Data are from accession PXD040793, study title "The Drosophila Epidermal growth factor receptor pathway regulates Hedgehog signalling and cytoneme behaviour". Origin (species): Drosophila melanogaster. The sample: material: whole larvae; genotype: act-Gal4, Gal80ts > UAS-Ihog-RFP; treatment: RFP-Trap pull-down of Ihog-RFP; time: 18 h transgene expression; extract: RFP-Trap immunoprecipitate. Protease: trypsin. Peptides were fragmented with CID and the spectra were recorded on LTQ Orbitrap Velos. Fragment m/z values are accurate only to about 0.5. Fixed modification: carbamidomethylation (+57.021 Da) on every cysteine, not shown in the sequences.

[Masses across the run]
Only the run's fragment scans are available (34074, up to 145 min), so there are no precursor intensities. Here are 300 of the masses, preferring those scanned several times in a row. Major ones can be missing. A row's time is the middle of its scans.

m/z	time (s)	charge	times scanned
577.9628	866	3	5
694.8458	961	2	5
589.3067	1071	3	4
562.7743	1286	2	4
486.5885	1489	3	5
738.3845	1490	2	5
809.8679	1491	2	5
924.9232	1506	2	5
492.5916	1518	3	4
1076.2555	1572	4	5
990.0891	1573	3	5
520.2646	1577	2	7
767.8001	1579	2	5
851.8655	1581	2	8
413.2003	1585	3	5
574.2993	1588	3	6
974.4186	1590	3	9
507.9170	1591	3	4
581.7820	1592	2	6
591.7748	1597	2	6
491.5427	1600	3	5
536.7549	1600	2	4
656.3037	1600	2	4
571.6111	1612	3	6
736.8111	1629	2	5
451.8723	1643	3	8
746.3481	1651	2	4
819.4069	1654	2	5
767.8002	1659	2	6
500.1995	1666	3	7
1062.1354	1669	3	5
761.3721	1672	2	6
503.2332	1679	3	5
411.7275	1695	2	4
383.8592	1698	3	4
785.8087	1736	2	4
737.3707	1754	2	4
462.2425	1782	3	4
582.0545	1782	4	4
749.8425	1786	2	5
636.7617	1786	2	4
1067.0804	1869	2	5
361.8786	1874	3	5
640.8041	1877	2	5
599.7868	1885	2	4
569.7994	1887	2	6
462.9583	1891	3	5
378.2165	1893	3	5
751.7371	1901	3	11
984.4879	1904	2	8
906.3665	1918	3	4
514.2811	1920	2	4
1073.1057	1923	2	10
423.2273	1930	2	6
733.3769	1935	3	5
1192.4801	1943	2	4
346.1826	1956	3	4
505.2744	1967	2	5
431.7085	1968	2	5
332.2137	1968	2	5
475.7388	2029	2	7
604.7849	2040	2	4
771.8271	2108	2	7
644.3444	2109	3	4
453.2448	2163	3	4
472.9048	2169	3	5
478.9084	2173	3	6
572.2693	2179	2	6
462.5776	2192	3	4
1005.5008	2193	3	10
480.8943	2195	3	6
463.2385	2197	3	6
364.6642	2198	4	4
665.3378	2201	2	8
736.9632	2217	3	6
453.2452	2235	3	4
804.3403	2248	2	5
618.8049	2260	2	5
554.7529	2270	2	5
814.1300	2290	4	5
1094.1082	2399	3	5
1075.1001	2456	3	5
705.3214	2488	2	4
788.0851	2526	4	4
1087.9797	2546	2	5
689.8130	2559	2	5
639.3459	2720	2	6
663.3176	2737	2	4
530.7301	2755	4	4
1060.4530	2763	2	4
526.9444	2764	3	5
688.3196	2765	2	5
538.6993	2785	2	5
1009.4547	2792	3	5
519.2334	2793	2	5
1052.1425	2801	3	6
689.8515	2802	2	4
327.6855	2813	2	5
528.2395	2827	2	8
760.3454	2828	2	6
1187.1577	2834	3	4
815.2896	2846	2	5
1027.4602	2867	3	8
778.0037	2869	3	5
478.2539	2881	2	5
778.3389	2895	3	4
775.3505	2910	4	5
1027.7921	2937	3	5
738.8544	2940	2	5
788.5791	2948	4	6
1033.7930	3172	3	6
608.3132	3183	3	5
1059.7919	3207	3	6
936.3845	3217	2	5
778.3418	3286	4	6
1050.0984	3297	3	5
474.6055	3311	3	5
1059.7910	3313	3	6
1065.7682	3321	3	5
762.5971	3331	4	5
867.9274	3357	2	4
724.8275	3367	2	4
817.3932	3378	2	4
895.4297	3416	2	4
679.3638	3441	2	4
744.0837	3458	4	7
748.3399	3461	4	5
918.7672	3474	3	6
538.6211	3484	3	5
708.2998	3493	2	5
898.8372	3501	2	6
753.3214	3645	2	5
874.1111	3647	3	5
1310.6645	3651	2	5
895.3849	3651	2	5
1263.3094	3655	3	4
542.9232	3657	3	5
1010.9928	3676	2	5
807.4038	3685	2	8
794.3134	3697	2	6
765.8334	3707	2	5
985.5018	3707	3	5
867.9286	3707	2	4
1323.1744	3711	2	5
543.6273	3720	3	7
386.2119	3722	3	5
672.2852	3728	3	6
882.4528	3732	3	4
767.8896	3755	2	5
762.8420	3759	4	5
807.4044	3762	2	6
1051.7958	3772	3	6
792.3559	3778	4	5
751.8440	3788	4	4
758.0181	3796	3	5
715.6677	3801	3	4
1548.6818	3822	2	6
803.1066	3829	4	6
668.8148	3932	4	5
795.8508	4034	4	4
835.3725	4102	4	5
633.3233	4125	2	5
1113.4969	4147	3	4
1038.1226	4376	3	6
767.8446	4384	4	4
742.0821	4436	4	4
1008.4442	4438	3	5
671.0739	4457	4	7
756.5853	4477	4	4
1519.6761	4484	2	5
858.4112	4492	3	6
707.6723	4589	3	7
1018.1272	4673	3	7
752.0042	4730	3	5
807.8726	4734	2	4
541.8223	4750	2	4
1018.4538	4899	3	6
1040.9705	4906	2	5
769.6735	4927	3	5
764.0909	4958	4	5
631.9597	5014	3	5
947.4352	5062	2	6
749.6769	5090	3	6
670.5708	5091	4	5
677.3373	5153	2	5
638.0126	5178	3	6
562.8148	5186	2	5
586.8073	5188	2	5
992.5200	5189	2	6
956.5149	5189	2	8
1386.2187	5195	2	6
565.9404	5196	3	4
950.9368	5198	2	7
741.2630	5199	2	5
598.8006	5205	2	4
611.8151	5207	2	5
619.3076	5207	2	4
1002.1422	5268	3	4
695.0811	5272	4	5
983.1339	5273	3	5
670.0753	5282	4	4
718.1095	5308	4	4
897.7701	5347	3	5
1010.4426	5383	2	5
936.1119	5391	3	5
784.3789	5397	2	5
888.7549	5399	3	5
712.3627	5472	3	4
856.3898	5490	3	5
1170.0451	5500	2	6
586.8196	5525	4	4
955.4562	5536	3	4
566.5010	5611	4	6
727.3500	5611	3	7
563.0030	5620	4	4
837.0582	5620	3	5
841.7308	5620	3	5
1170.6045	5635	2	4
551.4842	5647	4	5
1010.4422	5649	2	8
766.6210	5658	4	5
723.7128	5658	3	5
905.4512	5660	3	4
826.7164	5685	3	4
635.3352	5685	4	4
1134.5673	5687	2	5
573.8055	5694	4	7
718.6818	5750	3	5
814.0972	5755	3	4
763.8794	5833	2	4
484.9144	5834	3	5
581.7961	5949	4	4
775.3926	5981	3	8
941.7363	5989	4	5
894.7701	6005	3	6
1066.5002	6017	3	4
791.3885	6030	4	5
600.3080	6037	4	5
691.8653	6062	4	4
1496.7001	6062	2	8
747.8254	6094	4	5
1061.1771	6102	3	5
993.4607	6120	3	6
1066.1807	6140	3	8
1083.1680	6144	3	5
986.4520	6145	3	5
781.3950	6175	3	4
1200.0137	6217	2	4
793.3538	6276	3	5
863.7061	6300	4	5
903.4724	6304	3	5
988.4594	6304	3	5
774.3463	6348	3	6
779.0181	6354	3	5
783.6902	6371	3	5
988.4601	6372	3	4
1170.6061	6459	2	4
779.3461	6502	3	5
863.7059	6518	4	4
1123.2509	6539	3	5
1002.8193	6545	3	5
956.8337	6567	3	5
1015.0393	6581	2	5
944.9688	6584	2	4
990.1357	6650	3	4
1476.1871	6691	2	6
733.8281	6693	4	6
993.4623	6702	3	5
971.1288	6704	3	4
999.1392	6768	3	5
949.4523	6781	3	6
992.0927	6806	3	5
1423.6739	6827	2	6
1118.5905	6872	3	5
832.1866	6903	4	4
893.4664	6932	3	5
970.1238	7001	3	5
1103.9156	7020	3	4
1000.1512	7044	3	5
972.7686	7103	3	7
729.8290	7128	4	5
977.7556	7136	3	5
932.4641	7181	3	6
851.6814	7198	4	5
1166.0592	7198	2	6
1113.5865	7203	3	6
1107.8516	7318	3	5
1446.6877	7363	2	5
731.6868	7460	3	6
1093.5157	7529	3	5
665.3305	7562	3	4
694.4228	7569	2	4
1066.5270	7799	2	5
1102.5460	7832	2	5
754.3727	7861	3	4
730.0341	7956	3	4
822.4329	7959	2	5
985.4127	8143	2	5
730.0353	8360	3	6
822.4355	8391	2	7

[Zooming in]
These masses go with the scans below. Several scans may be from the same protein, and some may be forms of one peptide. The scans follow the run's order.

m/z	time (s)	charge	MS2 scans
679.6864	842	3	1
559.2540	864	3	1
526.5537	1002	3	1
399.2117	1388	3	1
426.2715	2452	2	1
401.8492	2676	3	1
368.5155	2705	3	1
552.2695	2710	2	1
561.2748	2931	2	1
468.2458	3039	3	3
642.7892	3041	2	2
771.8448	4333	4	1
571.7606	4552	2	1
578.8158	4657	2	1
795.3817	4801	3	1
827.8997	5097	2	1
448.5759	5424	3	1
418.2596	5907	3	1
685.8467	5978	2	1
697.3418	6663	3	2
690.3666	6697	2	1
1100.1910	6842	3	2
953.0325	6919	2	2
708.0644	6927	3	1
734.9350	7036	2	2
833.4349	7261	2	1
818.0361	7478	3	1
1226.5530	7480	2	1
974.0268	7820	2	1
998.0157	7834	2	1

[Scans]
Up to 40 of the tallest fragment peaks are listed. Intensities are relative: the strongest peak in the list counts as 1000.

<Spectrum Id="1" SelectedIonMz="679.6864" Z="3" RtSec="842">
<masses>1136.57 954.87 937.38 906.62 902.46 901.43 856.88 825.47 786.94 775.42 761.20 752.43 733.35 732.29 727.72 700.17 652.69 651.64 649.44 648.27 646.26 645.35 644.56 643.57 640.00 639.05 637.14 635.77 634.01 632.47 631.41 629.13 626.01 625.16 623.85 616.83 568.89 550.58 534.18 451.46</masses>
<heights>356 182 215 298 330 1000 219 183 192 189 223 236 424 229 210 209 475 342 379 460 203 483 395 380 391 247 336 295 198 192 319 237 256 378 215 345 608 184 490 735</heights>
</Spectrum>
Likeliest peptide: KPPKPTDSPSTPAAQSGGTGR
Posterior probability: 0.90
Protein: Relative of woc, isoform C (row, A0A0B4KER0)
Interpreted peaks:
451.46: y10++
534.18: y6
568.89: b11++
631.41: b6-H2O
637.14: y20+++ or y14++
652.69: b13++
733.35: y8
752.43: b15++
786.94: b16-H2O++
901.43: y10
902.46: y10 13C
906.62: y19++
954.87: y20++
1136.57: b11

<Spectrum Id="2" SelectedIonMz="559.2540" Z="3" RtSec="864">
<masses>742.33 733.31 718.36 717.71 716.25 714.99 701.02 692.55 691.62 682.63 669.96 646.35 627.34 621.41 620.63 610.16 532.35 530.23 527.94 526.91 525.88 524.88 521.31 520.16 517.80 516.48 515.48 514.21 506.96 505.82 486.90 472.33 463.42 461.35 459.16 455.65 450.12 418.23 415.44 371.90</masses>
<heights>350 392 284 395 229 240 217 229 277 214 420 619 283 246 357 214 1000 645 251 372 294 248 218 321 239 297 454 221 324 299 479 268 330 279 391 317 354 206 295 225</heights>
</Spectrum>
Likeliest peptide: YLHNVDSNSNNNER
Posterior probability: 0.99
Protein: Peptidyl-alpha-hydroxyglycine alpha-amidating lyase 1 (Pal1, Q9V5E1)
Interpreted peaks:
371.90: b6++
415.44: b7++ or y7-H2O++
418.23: y3
472.33: b8++
514.21: y4-H2O
532.35: y4
627.34: b5
646.35: y5
733.31: y6
742.33: b6

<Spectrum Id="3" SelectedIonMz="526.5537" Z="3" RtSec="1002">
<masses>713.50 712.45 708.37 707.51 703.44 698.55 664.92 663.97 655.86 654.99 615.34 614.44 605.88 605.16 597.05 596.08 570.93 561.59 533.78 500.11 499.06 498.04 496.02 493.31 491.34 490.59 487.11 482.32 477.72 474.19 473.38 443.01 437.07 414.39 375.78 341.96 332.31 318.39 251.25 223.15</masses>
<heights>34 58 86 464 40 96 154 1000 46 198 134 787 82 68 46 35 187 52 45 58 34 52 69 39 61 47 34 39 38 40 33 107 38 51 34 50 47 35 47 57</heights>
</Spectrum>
Likeliest peptide: YSVSCDDDHHSVR selected as M+1
Posterior probability: 0.99
Protein: RE28271p (Dmel\CG5726, Q7JRH5)
Interpreted peaks:
223.15: a2
375.78: y6++
443.01: y11+++
570.93: y9++
614.44: y10++
654.99: y11-H2O++
663.97: y11++
698.55: y12-H2O++
707.51: y12++

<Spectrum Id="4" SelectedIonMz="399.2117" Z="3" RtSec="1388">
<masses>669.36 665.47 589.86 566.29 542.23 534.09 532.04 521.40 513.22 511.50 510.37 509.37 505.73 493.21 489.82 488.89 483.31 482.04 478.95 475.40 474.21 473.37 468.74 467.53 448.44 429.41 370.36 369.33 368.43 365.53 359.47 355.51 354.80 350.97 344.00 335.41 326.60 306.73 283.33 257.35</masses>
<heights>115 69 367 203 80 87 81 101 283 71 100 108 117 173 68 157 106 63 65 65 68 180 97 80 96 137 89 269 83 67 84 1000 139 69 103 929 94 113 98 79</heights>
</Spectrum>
Likeliest peptide: QGDIIGVNHSR
Posterior probability: 0.99
Protein: Probable arginine--tRNA ligase, cytoplasmic (ArgRS, Q9VXN4)
Interpreted peaks:
257.35: y4++
306.73: y5++
335.41: y6++
448.44: y8++
505.73: y9++
513.22: y4
669.36: y6

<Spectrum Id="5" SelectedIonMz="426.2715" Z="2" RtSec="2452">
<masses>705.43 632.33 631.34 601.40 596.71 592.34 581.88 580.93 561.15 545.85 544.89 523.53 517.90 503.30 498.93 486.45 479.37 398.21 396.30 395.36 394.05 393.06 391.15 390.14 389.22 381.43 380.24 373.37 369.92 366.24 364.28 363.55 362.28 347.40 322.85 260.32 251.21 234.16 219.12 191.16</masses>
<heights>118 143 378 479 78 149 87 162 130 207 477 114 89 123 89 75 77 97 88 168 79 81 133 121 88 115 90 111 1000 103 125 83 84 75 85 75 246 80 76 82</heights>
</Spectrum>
Likeliest peptide: LHDILIK
Posterior probability: 0.99
Protein: Probable arginine--tRNA ligase, cytoplasmic (ArgRS, Q9VXN4)
Interpreted peaks:
234.16: b2-NH3
251.21: b2
260.32: y2
366.24: b3
369.92: y6++
373.37: y3
479.37: b4
486.45: y4
592.34: b5
601.40: y5
705.43: b6

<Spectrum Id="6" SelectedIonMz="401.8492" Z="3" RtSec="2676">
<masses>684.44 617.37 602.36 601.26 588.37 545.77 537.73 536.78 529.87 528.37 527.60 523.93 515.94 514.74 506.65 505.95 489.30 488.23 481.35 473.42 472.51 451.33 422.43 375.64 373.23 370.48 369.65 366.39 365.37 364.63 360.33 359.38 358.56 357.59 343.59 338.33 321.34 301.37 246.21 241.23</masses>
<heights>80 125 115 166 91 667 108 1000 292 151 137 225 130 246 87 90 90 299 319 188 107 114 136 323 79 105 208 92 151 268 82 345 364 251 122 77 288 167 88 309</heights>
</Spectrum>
Likeliest peptide: EKDGGDGNGEPK selected as M+1
Posterior probability: 0.95
Protein: SUMO-activating enzyme subunit (Uba2, Q7KJV6)
Interpreted peaks:
301.37: y6++
358.56: y7++ or y11+++
473.42: y10++
601.26: y6

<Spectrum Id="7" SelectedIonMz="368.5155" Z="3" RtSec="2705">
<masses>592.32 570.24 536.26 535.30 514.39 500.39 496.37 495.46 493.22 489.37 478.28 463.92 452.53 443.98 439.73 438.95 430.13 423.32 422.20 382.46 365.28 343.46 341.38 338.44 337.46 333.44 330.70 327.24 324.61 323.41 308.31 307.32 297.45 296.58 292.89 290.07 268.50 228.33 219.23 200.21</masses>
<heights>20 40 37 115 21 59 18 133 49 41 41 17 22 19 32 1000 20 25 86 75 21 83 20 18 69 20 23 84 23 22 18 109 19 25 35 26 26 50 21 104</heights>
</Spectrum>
Likeliest peptide: NLFHVADCK
Posterior probability: 0.99
Protein: Eukaryotic translation initiation factor 3 subunit B (eIF3b, Q0E940)
Interpreted peaks:
200.21: a2
228.33: b2
307.32: y2
365.28: y6++
422.20: y3
423.32: y3 13C
438.95: y7++
493.22: y4
495.46: y8++
592.32: y5

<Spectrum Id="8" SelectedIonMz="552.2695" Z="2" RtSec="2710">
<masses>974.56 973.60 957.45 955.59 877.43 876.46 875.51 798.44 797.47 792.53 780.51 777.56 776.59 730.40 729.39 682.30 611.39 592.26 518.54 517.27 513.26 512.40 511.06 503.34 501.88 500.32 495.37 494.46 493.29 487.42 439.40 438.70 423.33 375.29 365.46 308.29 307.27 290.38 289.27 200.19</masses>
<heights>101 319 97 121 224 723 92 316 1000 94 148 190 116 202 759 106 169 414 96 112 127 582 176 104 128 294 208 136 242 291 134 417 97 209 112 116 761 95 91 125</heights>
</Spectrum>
The same neutral mass as scan 7, in a different charge state and at about the same time. Shared peaks include that scan's y2, y4, y5, y6++ and y7++.
Likeliest peptide: NLFHVADCK
Posterior probability: 0.99
Protein: Eukaryotic translation initiation factor 3 subunit B (eIF3b, Q0E940)
Interpreted peaks:
200.19: a2
289.27: y2-H2O
307.27: y2
365.46: y6++
375.29: b3
438.70: y7++
493.29: y4
495.37: y8++ or b4-NH3
512.40: b4
513.26: b4 13C
592.26: y5
611.39: b5
682.30: b6
729.39: y6
730.40: y6 13C
780.51: b7-NH3
797.47: b7
798.44: b7 13C
876.46: y7
877.43: y7 13C
957.45: b8

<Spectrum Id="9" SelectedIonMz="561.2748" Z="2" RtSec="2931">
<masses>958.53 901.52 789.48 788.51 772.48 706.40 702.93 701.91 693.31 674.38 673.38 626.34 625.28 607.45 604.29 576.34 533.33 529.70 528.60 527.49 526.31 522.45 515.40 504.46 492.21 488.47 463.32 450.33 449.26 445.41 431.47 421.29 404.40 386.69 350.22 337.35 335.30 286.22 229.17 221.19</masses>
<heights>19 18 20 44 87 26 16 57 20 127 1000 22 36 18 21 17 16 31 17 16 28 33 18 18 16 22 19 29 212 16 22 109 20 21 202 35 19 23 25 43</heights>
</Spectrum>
Likeliest peptide: YGEVPLQCR
Posterior probability: 0.99
Protein: IP12480p (CG9259, Q4V4W6)
Interpreted peaks:
221.19: b2
337.35: y5++
350.22: b3
386.69: y6++
421.29: a4
449.26: b4
450.33: b4 13C
673.38: y5
674.38: y5 13C
772.48: y6

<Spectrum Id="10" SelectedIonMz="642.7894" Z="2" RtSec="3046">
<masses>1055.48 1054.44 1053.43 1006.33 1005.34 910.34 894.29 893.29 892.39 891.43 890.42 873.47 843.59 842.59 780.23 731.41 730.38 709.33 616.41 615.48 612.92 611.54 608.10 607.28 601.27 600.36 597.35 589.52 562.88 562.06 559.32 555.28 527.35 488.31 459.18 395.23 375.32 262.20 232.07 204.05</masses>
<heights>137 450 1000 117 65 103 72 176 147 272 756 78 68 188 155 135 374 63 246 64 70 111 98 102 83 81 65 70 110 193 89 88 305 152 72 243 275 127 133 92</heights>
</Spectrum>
Likeliest peptide: CAYCNGAILDK
Posterior probability: 0.99
Protein: Paxillin (Pax, Q9BPQ9)
Interpreted peaks:
204.05: a2
232.07: b2
262.20: y2
375.32: y3
395.23: b3
488.31: y4
527.35: y9++
555.28: b4
559.32: y5
616.41: y6
709.33: b6-NH3
730.38: y7
731.41: y7 13C
780.23: b7-NH3
873.47: y8-NH3
890.42: y8
891.43: y8 13C
893.29: b8-NH3
894.29: b8-NH3 13C
910.34: b8
1005.34: b9-H2O
1006.33: b9-NH3
1053.43: y9
1054.44: y9 13C

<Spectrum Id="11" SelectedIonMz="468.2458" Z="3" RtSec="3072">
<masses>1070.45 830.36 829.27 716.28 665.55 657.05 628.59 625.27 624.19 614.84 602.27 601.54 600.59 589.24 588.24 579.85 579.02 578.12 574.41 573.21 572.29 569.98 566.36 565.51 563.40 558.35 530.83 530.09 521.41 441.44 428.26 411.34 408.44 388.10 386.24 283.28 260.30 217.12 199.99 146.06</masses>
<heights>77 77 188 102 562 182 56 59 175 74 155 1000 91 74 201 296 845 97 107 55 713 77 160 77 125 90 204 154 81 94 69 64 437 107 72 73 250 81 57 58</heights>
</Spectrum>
Likeliest peptide: unidentified

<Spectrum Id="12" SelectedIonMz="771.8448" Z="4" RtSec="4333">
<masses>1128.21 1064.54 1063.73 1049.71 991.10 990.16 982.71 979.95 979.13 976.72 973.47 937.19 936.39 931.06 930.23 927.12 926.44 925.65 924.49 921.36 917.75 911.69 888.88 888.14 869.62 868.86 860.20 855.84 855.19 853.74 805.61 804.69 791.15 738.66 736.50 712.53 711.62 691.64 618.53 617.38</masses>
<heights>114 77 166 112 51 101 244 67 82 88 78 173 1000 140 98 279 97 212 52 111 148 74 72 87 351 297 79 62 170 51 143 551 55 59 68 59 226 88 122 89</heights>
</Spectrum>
Likeliest peptide: none found

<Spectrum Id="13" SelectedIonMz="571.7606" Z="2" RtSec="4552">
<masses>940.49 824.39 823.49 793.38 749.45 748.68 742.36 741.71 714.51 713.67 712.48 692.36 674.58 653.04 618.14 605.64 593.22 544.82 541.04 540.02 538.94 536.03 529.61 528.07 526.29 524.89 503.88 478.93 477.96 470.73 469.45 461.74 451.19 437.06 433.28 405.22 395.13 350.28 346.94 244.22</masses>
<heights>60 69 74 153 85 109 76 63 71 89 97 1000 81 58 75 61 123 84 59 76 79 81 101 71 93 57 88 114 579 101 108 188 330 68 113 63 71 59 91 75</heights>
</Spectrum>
Likeliest peptide: SDFTPSDFAR
Posterior probability: 0.75
Protein: Bent, isoform F (bt, D1YSG0), if the peptide is right
Interpreted peaks:
346.94: y6++
350.28: b3
433.28: b4-H2O
451.19: b4
461.74: y8-H2O++
470.73: y8++
692.36: y6
793.38: y7

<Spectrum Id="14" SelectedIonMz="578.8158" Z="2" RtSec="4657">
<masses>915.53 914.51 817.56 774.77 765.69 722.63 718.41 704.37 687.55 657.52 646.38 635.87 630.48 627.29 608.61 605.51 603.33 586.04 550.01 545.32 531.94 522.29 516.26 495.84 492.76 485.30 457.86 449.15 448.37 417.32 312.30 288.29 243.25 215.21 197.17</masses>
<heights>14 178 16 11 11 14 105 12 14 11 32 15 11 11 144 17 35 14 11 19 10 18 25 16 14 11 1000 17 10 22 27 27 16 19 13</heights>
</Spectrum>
Likeliest peptide: EIPVDSVEIR
Posterior probability: 0.95
Protein: Eukaryotic translation initiation factor 3 subunit B (eIF3b, Q0E940)
Interpreted peaks:
288.29: y2
312.30: a3
417.32: y3
457.86: y8++
516.26: y4
603.33: y5
718.41: y6
914.51: y8
915.53: y8 13C

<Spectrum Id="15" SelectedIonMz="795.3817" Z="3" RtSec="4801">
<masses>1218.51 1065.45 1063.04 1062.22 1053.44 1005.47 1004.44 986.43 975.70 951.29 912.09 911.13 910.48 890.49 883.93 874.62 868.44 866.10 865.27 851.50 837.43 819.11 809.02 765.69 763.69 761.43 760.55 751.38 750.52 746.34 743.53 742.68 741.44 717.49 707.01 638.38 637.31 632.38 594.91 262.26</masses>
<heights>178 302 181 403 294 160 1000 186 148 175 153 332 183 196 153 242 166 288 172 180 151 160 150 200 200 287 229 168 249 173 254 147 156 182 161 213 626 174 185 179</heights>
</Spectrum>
Likeliest peptide: FTEGPHEALHSLNNSLPYDSR
Posterior probability: 0.90
Protein: SD07650p (Argl, Q960C6)
Interpreted peaks:
262.26: y2
594.91: b11-H2O++
637.31: y5
638.38: y5 13C
717.49: b13++
750.52: y6
809.02: b15-H2O++
837.43: y7
851.50: b8-H2O
874.62: b16++
951.29: y8
975.70: y17++
1004.44: b18++ or y18++
1062.22: b19++
1065.45: y9

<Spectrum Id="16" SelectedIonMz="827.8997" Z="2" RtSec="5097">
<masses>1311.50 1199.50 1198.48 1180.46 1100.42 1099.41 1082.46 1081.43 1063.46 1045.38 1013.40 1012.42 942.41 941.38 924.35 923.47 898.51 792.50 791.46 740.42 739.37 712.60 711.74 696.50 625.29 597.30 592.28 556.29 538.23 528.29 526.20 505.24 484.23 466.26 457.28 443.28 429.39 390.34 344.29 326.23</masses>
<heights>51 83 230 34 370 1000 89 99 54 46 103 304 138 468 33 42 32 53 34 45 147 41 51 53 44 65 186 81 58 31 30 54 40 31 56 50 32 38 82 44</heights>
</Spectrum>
Likeliest peptide: ITELVSADSFSDNTR
Posterior probability: 0.99
Protein: SD11922p (Spn55B, Q7JV69)
Interpreted peaks:
326.23: b3-H2O
344.29: b3
390.34: y3
429.39: a4
457.28: b4
505.24: y4
528.29: a5
538.23: b5-H2O
556.29: b5
592.28: y5
625.29: b6-H2O
696.50: b7-H2O
739.37: y6
740.42: y6 13C
898.51: b9-H2O
923.47: y8-H2O
941.38: y8
942.41: y8 13C
1012.42: y9
1013.40: y9 13C
1045.38: b10-H2O
1063.46: b10
1081.43: y10-H2O
1099.41: y10
1100.42: y10 13C
1180.46: y11-H2O
1198.48: y11
1199.50: y11 13C
1311.50: y12

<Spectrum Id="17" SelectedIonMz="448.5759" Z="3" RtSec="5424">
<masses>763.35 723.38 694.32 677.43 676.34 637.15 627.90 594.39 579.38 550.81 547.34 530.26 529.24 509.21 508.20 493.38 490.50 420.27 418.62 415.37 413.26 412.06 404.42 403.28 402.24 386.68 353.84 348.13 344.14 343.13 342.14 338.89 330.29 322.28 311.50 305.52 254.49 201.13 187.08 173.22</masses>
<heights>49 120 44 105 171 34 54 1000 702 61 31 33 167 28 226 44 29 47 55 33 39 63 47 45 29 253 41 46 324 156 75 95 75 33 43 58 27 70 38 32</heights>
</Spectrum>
Likeliest peptide: ADPKPDVIWFR
Posterior probability: 0.99
Protein: Bent, isoform F (bt, D1YSG0)
Interpreted peaks:
187.08: b2
322.28: y2
386.68: y9+++
412.06: b4
508.20: y3
579.38: y9++
723.38: b7

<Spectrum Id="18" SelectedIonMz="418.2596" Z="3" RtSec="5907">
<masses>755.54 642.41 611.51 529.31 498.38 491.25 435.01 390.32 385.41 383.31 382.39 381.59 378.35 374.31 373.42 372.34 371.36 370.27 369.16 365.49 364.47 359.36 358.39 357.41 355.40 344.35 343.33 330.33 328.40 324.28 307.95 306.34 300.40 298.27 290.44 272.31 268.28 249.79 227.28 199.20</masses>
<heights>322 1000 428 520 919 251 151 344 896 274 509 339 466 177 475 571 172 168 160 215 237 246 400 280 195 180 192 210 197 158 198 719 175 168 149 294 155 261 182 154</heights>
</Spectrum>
Likeliest peptide: DKGDLILIIPR
Posterior probability: 0.99
Protein: Unconventional myosin IC (Myo61F, Q23979)
Interpreted peaks:
249.79: y4++
272.31: y2
306.34: y5++
378.35: b7++
385.41: y3
435.01: b8++
491.25: b9++
498.38: y4
529.31: b5
611.51: y5
642.41: b6
755.54: b7

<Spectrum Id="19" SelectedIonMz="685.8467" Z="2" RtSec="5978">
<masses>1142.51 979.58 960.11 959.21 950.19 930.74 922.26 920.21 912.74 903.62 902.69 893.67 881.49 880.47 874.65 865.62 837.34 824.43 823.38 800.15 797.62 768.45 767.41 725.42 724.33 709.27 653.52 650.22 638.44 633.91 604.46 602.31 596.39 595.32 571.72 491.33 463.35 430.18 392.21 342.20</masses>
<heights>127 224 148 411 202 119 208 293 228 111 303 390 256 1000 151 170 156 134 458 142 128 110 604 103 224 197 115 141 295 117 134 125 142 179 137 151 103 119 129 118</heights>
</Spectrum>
Likeliest peptide: LDYVLENFTEK
Posterior probability: 0.99
Protein: IP12480p (CG9259, Q4V4W6)
Interpreted peaks:
392.21: b3
463.35: a4
491.33: b4
604.46: b5
638.44: y5
767.41: y6
768.45: y6 13C
880.47: y7
881.49: y7 13C
979.58: y8
1142.51: y9

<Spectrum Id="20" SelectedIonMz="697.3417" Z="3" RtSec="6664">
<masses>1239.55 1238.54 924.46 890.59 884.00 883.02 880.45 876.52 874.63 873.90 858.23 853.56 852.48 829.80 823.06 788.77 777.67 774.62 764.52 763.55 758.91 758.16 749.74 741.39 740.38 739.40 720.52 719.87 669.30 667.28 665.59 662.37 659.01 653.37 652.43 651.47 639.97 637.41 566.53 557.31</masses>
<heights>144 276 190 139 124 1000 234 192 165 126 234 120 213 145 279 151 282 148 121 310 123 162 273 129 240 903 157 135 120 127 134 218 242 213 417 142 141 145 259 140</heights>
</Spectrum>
Likeliest peptide: ELNAFLADNSYISGYTPSK
Posterior probability: 0.90
Protein: Probable elongation factor 1-beta (eEF1beta, O96827)
Interpreted peaks:
557.31: b5-H2O
652.43: y6
653.37: y6 13C
719.87: b13++
739.40: y7
740.38: y7 13C
829.80: b15++
852.48: y8
853.56: y8 13C
874.63: b8
880.45: b16++
924.46: y17++
1238.54: b11
1239.55: b11 13C

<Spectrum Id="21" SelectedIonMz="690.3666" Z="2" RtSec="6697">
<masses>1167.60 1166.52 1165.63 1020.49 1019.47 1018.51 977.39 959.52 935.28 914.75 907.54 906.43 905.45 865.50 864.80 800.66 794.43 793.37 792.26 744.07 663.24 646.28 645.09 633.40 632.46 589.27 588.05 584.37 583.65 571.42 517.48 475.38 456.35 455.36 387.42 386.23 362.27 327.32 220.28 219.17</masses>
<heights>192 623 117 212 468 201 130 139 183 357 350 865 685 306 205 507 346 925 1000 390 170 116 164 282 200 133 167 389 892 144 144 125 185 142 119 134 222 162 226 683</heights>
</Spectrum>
Likeliest peptide: TLFLLCDIQEK
Posterior probability: 0.99
Protein: Isochorismatase domain-containing protein 1 (Dmel\CG3663, Q9W127)
Interpreted peaks:
362.27: b3
386.23: y3-H2O
475.38: b4
517.48: y4
583.65: y9++
632.46: y5
792.26: y6
905.45: y7
1018.51: y8
1165.63: y9

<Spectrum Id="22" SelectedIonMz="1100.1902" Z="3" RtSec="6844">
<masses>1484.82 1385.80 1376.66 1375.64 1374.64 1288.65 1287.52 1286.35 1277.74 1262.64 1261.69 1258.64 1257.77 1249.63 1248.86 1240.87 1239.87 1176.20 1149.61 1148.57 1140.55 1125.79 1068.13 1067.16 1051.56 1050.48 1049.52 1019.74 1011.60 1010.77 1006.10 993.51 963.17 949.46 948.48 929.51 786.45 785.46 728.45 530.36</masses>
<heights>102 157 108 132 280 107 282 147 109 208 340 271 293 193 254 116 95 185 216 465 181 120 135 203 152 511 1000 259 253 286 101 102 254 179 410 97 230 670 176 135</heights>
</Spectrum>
Likeliest peptide: FPHPGTQFVEFSPCENYLVTYGPTPTGQK
Posterior probability: 0.90
Protein: Eukaryotic translation initiation factor 3 subunit B (eIF3b, Q0E940)
Interpreted peaks:
530.36: y5
728.45: y7
785.46: y8
786.45: y8 13C
948.48: y9
949.46: y9 13C
963.17: y17++
993.51: b9-H2O
1019.74: b17++
1049.52: y10
1050.48: y10 13C
1067.16: b18-H2O++
1125.79: b19++
1140.55: b10
1148.57: y11
1149.61: y11 13C
1176.20: b20++
1257.77: b21++
1261.69: y12
1262.64: y12 13C
1286.35: b22++
1287.52: b11
1288.65: b11 13C
1374.64: b12
1375.64: b12 13C

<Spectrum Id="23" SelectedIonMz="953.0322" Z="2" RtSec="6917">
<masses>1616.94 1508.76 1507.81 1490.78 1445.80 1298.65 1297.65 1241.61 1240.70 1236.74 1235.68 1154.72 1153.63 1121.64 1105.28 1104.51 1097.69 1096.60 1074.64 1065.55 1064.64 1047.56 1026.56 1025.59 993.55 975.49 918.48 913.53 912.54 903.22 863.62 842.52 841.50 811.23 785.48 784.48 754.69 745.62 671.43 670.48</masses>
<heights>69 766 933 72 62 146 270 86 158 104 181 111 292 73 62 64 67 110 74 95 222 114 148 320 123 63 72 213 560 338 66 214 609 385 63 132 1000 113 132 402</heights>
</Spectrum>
Likeliest peptide: ANVLPLGSGALAGNPLGIDR
Posterior probability: 0.99
Protein: SD07650p (Argl, Q960C6)
Interpreted peaks:
670.48: y6
671.43: y6 13C
745.62: y16-H2O++
754.69: y16++
784.48: y7
785.48: y7 13C
811.23: y17++
841.50: y8
842.52: y8 13C
863.62: b10-NH3
912.54: y9
913.53: y9 13C
975.49: b11-H2O
993.55: b11
1025.59: y10
1026.56: y10 13C
1047.56: b12-NH3
1064.64: b12
1065.55: b12 13C
1096.60: y11
1097.69: y11 13C
1104.51: b13-NH3
1121.64: b13
1153.63: y12
1154.72: y12 13C
1235.68: b14
1236.74: b14 13C
1240.70: y13
1241.61: y13 13C
1297.65: y14
1298.65: y14 13C
1445.80: b16
1490.78: y16-NH3
1507.81: y16
1508.76: y16 13C

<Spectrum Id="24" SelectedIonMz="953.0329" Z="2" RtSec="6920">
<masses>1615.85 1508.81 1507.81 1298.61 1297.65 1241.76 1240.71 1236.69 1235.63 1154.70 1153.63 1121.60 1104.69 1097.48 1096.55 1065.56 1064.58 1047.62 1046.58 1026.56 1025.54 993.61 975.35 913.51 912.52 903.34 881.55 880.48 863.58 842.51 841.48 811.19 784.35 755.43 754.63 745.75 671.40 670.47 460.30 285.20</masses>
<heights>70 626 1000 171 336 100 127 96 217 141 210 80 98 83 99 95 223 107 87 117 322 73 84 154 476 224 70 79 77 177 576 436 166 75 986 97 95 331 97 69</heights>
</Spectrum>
The same precursor as scan 23 and at about the same time. Recurring here: that scan's y10, y11, y12, y13, y14, y16, y16++ and y17++.
Likeliest peptide: ANVLPLGSGALAGNPLGIDR
Posterior probability: 0.99
Protein: SD07650p (Argl, Q960C6)
Interpreted peaks:
285.20: b3
460.30: y4
670.47: y6
671.40: y6 13C
754.63: y16++
784.35: y7
811.19: y17++
841.48: y8
842.51: y8 13C
863.58: b10-NH3
880.48: b10
912.52: y9
913.51: y9 13C
993.61: b11
1025.54: y10
1026.56: y10 13C
1046.58: b12-H2O
1047.62: b12-NH3
1064.58: b12
1065.56: b12 13C
1096.55: y11
1097.48: y11 13C
1104.69: b13-NH3
1121.60: b13
1153.63: y12
1154.70: y12 13C
1235.63: b14
1236.69: b14 13C
1240.71: y13
1241.76: y13 13C
1297.65: y14
1298.61: y14 13C
1507.81: y16
1508.81: y16 13C
1615.85: b18

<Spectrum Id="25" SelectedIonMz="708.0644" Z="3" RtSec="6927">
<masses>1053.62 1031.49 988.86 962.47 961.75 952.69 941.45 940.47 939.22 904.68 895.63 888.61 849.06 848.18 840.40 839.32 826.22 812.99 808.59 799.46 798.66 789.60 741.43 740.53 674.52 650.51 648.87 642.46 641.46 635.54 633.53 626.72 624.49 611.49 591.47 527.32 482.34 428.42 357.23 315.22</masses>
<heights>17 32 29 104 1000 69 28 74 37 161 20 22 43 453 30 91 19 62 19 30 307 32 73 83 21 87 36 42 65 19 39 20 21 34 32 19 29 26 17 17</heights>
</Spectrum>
Likeliest peptide: TVNLVDLADKLTVEEVHVK
Posterior probability: 0.99
Protein: SD11922p (Spn55B, Q7JV69)
Interpreted peaks:
315.22: b3
428.42: b4
482.34: y4
591.47: y10++
611.49: y5
624.49: b6-H2O
633.53: b12-H2O++
648.87: y11++
740.53: y6
789.60: y14-H2O++
798.66: y14++
839.32: y7 or y15-H2O++
848.18: y15++
895.63: y16-H2O++
904.68: y16++
939.22: b17++
940.47: y8
952.69: y17-H2O++
961.75: y17++
988.86: b18++
1053.62: y9

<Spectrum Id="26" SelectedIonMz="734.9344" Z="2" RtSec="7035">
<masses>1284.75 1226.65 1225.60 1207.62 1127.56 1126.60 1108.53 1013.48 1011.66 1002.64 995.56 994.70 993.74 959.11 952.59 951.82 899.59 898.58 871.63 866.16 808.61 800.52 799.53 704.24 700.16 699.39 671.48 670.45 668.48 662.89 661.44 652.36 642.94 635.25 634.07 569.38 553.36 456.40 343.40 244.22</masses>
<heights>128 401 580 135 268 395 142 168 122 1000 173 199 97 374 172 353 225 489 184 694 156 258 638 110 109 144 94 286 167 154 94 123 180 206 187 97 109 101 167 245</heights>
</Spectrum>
Likeliest peptide: ALTGDLVETLIVPK
Posterior probability: 0.99
Protein: RE64534p (Dmel\CG10208, Q9VCH7)
Interpreted peaks:
244.22: y2
343.40: y3 or b4
456.40: y4
553.36: b6-H2O
569.38: y5
634.07: y12-H2O++
642.94: y12++
652.36: b7-H2O
670.45: y6 or b7
699.39: y13++
799.53: y7
800.52: y7 13C
898.58: y8
899.59: y8 13C
993.74: y9-H2O
994.70: y9-NH3
1011.66: y9
1013.48: b10
1108.53: b11-H2O or y10-H2O
1126.60: y10 or b11
1207.62: b12-H2O
1225.60: b12
1226.65: b12 13C
1284.75: y12

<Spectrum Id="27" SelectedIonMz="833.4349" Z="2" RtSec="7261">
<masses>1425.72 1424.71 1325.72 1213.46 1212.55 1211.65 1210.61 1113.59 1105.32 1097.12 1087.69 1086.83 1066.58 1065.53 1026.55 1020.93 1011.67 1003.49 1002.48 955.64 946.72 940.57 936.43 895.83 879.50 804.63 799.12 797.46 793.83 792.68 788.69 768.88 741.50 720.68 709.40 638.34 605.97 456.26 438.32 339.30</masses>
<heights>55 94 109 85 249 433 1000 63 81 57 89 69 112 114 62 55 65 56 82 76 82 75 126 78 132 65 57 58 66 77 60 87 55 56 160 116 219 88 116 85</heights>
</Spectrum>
Likeliest peptide: NLLIFENLADQGYR
Posterior probability: 0.90
Protein: IP12480p (CG9259, Q4V4W6)
Interpreted peaks:
638.34: y5
709.40: y6
936.43: y8
940.57: b8-NH3
1011.67: b9-NH3
1065.53: y9
1325.72: y11

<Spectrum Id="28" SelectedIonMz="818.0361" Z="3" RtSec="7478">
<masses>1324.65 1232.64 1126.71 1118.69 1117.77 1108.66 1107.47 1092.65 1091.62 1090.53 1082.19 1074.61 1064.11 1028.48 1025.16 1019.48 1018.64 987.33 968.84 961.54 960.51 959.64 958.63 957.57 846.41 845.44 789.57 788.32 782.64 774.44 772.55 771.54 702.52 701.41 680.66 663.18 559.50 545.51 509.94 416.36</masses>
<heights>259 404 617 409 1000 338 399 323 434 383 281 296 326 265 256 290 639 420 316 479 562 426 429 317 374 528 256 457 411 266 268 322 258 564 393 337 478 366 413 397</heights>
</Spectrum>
Likeliest peptide: TVAEYYAEYAALFDGSGNNPGDK
Posterior probability: 0.90
Protein: V-type proton ATPase subunit d 1 (VhaAC39-1, Q9W4P5)
Interpreted peaks:
416.36: y4
701.41: y7
702.52: y7 13C
788.32: y8
845.44: y9
960.51: y10
1082.19: y20-H2O++
1090.53: b9
1107.47: y11
1108.66: y11 13C
1126.71: y21++
1232.64: b11

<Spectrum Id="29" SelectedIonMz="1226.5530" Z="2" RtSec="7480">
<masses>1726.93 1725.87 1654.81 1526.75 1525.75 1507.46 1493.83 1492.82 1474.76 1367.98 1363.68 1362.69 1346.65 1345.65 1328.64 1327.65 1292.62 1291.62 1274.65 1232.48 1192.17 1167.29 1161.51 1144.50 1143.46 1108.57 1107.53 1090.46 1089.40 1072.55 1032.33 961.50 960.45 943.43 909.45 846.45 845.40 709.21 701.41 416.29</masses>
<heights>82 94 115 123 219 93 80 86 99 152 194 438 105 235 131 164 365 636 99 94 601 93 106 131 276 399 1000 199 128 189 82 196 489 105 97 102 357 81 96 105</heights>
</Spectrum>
Same neutral mass as scan 28, in a different charge state and at about the same time. Recurring here: that scan's b11, y4, y7, y9, y10 and y11.
Likeliest peptide: TVAEYYAEYAALFDGSGNNPGDK
Posterior probability: 0.99
Protein: V-type proton ATPase subunit d 1 (VhaAC39-1, Q9W4P5)
Interpreted peaks:
416.29: y4
701.41: y7
709.21: b6-H2O
845.40: y9
846.45: y9 13C
909.45: b8-H2O
943.43: y10-NH3
960.45: y10
961.50: y10 13C
1072.55: b9-H2O
1089.40: y11-H2O
1090.46: b9 or y11-NH3
1107.53: y11
1108.57: y11 13C
1143.46: b10-H2O
1144.50: b10-H2O 13C
1161.51: b10
1167.29: y22-H2O++
1232.48: b11
1274.65: y13-NH3
1291.62: y13
1292.62: y13 13C
1327.65: b12-H2O
1328.64: b12-H2O 13C
1345.65: b12
1346.65: b12 13C
1362.69: y14
1363.68: y14 13C
1474.76: b13-H2O
1492.82: b13
1493.83: b13 13C
1525.75: y15
1526.75: y15 13C
1654.81: y16
1725.87: y17
1726.93: y17 13C

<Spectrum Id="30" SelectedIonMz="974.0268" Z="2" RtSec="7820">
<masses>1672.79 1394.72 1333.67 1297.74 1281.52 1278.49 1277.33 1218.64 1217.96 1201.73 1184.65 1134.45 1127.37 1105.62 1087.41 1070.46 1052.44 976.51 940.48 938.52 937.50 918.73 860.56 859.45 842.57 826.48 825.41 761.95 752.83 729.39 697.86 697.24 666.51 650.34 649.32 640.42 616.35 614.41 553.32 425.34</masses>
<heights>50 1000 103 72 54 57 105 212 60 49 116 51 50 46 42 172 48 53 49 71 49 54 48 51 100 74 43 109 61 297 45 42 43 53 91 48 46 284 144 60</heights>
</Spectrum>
Likeliest peptide: NFPIPCDGIIGIDFIKK
Posterior probability: 0.25
Protein: Retrovirus-related Pol polyprotein from transposon 412 (POL, P10394), if the peptide is right
Interpreted peaks:
729.39: b6
826.48: b7-H2O
1184.65: b11
1201.73: y11-NH3
1218.64: y11
1297.74: b12
1394.72: b13-H2O
1672.79: b15

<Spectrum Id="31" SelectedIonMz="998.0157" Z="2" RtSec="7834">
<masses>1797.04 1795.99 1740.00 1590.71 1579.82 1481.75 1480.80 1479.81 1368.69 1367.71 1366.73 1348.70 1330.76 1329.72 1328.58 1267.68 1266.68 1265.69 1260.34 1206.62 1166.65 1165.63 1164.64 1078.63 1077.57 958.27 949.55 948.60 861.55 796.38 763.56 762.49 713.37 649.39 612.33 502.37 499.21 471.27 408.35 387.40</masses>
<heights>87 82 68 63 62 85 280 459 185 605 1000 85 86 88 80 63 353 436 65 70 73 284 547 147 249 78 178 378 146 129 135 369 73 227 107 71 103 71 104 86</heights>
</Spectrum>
Likeliest peptide: QAGCVITTSESVIFDLVR
Posterior probability: 0.99
Protein: Isochorismatase domain-containing protein 1 (Dmel\CG3663, Q9W127)
Interpreted peaks:
387.40: y3
499.21: b5-NH3
502.37: y4
612.33: b6-NH3
649.39: y5
713.37: b7-NH3
762.49: y6
763.56: y6 13C
861.55: y7
948.60: y8
949.55: y8 13C
1077.57: y9
1078.63: y9 13C
1164.64: y10
1165.63: y10 13C
1265.69: y11
1266.68: y11 13C
1328.58: b13-H2O
1329.72: b13-NH3
1330.76: b13-NH3 13C
1348.70: y12-H2O
1366.73: y12
1367.71: y12 13C
1479.81: y13
1480.80: y13 13C
1590.71: b15-H2O
1795.99: y16
1797.04: y16 13C

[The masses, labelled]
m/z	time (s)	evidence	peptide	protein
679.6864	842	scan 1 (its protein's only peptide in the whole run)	KPPKPTDSPSTPAAQSGGTGR	row (rests on one peptide)
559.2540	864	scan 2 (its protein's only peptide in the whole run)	YLHNVDSNSNNNER	Pal1 (rests on one peptide)
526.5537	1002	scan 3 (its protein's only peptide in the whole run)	YSVSCDDDHHSVR selected as M+1	RE28271p (Q7JRH5) (rests on one peptide)
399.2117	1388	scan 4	QGDIIGVNHSR	ArgRS
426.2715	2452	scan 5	LHDILIK	ArgRS
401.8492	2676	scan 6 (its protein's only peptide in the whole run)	EKDGGDGNGEPK selected as M+1	Uba2 (rests on one peptide)
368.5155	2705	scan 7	NLFHVADCK	eIF3b
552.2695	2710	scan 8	NLFHVADCK	eIF3b
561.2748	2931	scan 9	YGEVPLQCR	IP12480p (Q4V4W6)
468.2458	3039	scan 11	unknown	-
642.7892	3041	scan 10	CAYCNGAILDK	Pax
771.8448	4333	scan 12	unknown	-
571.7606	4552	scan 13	SDFTPSDFAR (uncertain)	Bent, isoform F (D1YSG0), if the peptide is right
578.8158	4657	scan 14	EIPVDSVEIR	eIF3b
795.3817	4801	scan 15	FTEGPHEALHSLNNSLPYDSR	Argl
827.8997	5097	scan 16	ITELVSADSFSDNTR	Spn55B
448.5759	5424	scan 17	ADPKPDVIWFR	Bent, isoform F (D1YSG0)
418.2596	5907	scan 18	DKGDLILIIPR	Myo61F
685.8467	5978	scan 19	LDYVLENFTEK	IP12480p (Q4V4W6)
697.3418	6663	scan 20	ELNAFLADNSYISGYTPSK	eEF1beta
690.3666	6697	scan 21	TLFLLCDIQEK	Isochorismatase domain-containing protein 1 (Q9W127)
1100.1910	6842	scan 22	FPHPGTQFVEFSPCENYLVTYGPTPTGQK	eIF3b
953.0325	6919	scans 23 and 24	ANVLPLGSGALAGNPLGIDR	Argl
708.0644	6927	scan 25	TVNLVDLADKLTVEEVHVK	Spn55B
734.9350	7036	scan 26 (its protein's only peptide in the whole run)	ALTGDLVETLIVPK	RE64534p (Q9VCH7) (rests on one peptide)
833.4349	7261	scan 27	NLLIFENLADQGYR	IP12480p (Q4V4W6)
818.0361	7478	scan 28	TVAEYYAEYAALFDGSGNNPGDK	VhaAC39-1
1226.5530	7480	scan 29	TVAEYYAEYAALFDGSGNNPGDK	VhaAC39-1
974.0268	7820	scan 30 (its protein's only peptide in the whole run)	NFPIPCDGIIGIDFIKK (only a guess)	POL, if the peptide is right (rests on one peptide)
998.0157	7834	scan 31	QAGCVITTSESVIFDLVR	Isochorismatase domain-containing protein 1 (Q9W127)

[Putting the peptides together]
- Scans 4 and 5: 2 peptides of Probable arginine--tRNA ligase, cytoplasmic (ArgRS, Q9VXN4). These scans cover residues 587-593 and 629-639 of its 665 residues.
- Scans 7, 8, 14 and 22: 3 peptides of Eukaryotic translation initiation factor 3 subunit B (eIF3b, Q0E940). These scans cover residues 247-275, 380-388 and 435-444 of its 690 residues.
- Scans 9, 19 and 27: 3 peptides of IP12480p (CG9259, Q4V4W6). These scans cover residues 138-151, 238-248 and 283-291 of its 435 residues.
- Scans 15, 23 and 24: 2 peptides of SD07650p (Argl, Q960C6). These scans cover residues 50-70 and 231-250 of its 503 residues.
- Scans 16 and 25: 2 peptides of SD11922p (Spn55B, Q7JV69). These scans cover residues 146-160 and 250-268 of its 374 residues.
- Scans 21 and 31: 2 peptides of Isochorismatase domain-containing protein 1 (Dmel\CG3663, Q9W127). These scans cover residues 13-23 and 154-171 of its 208 residues.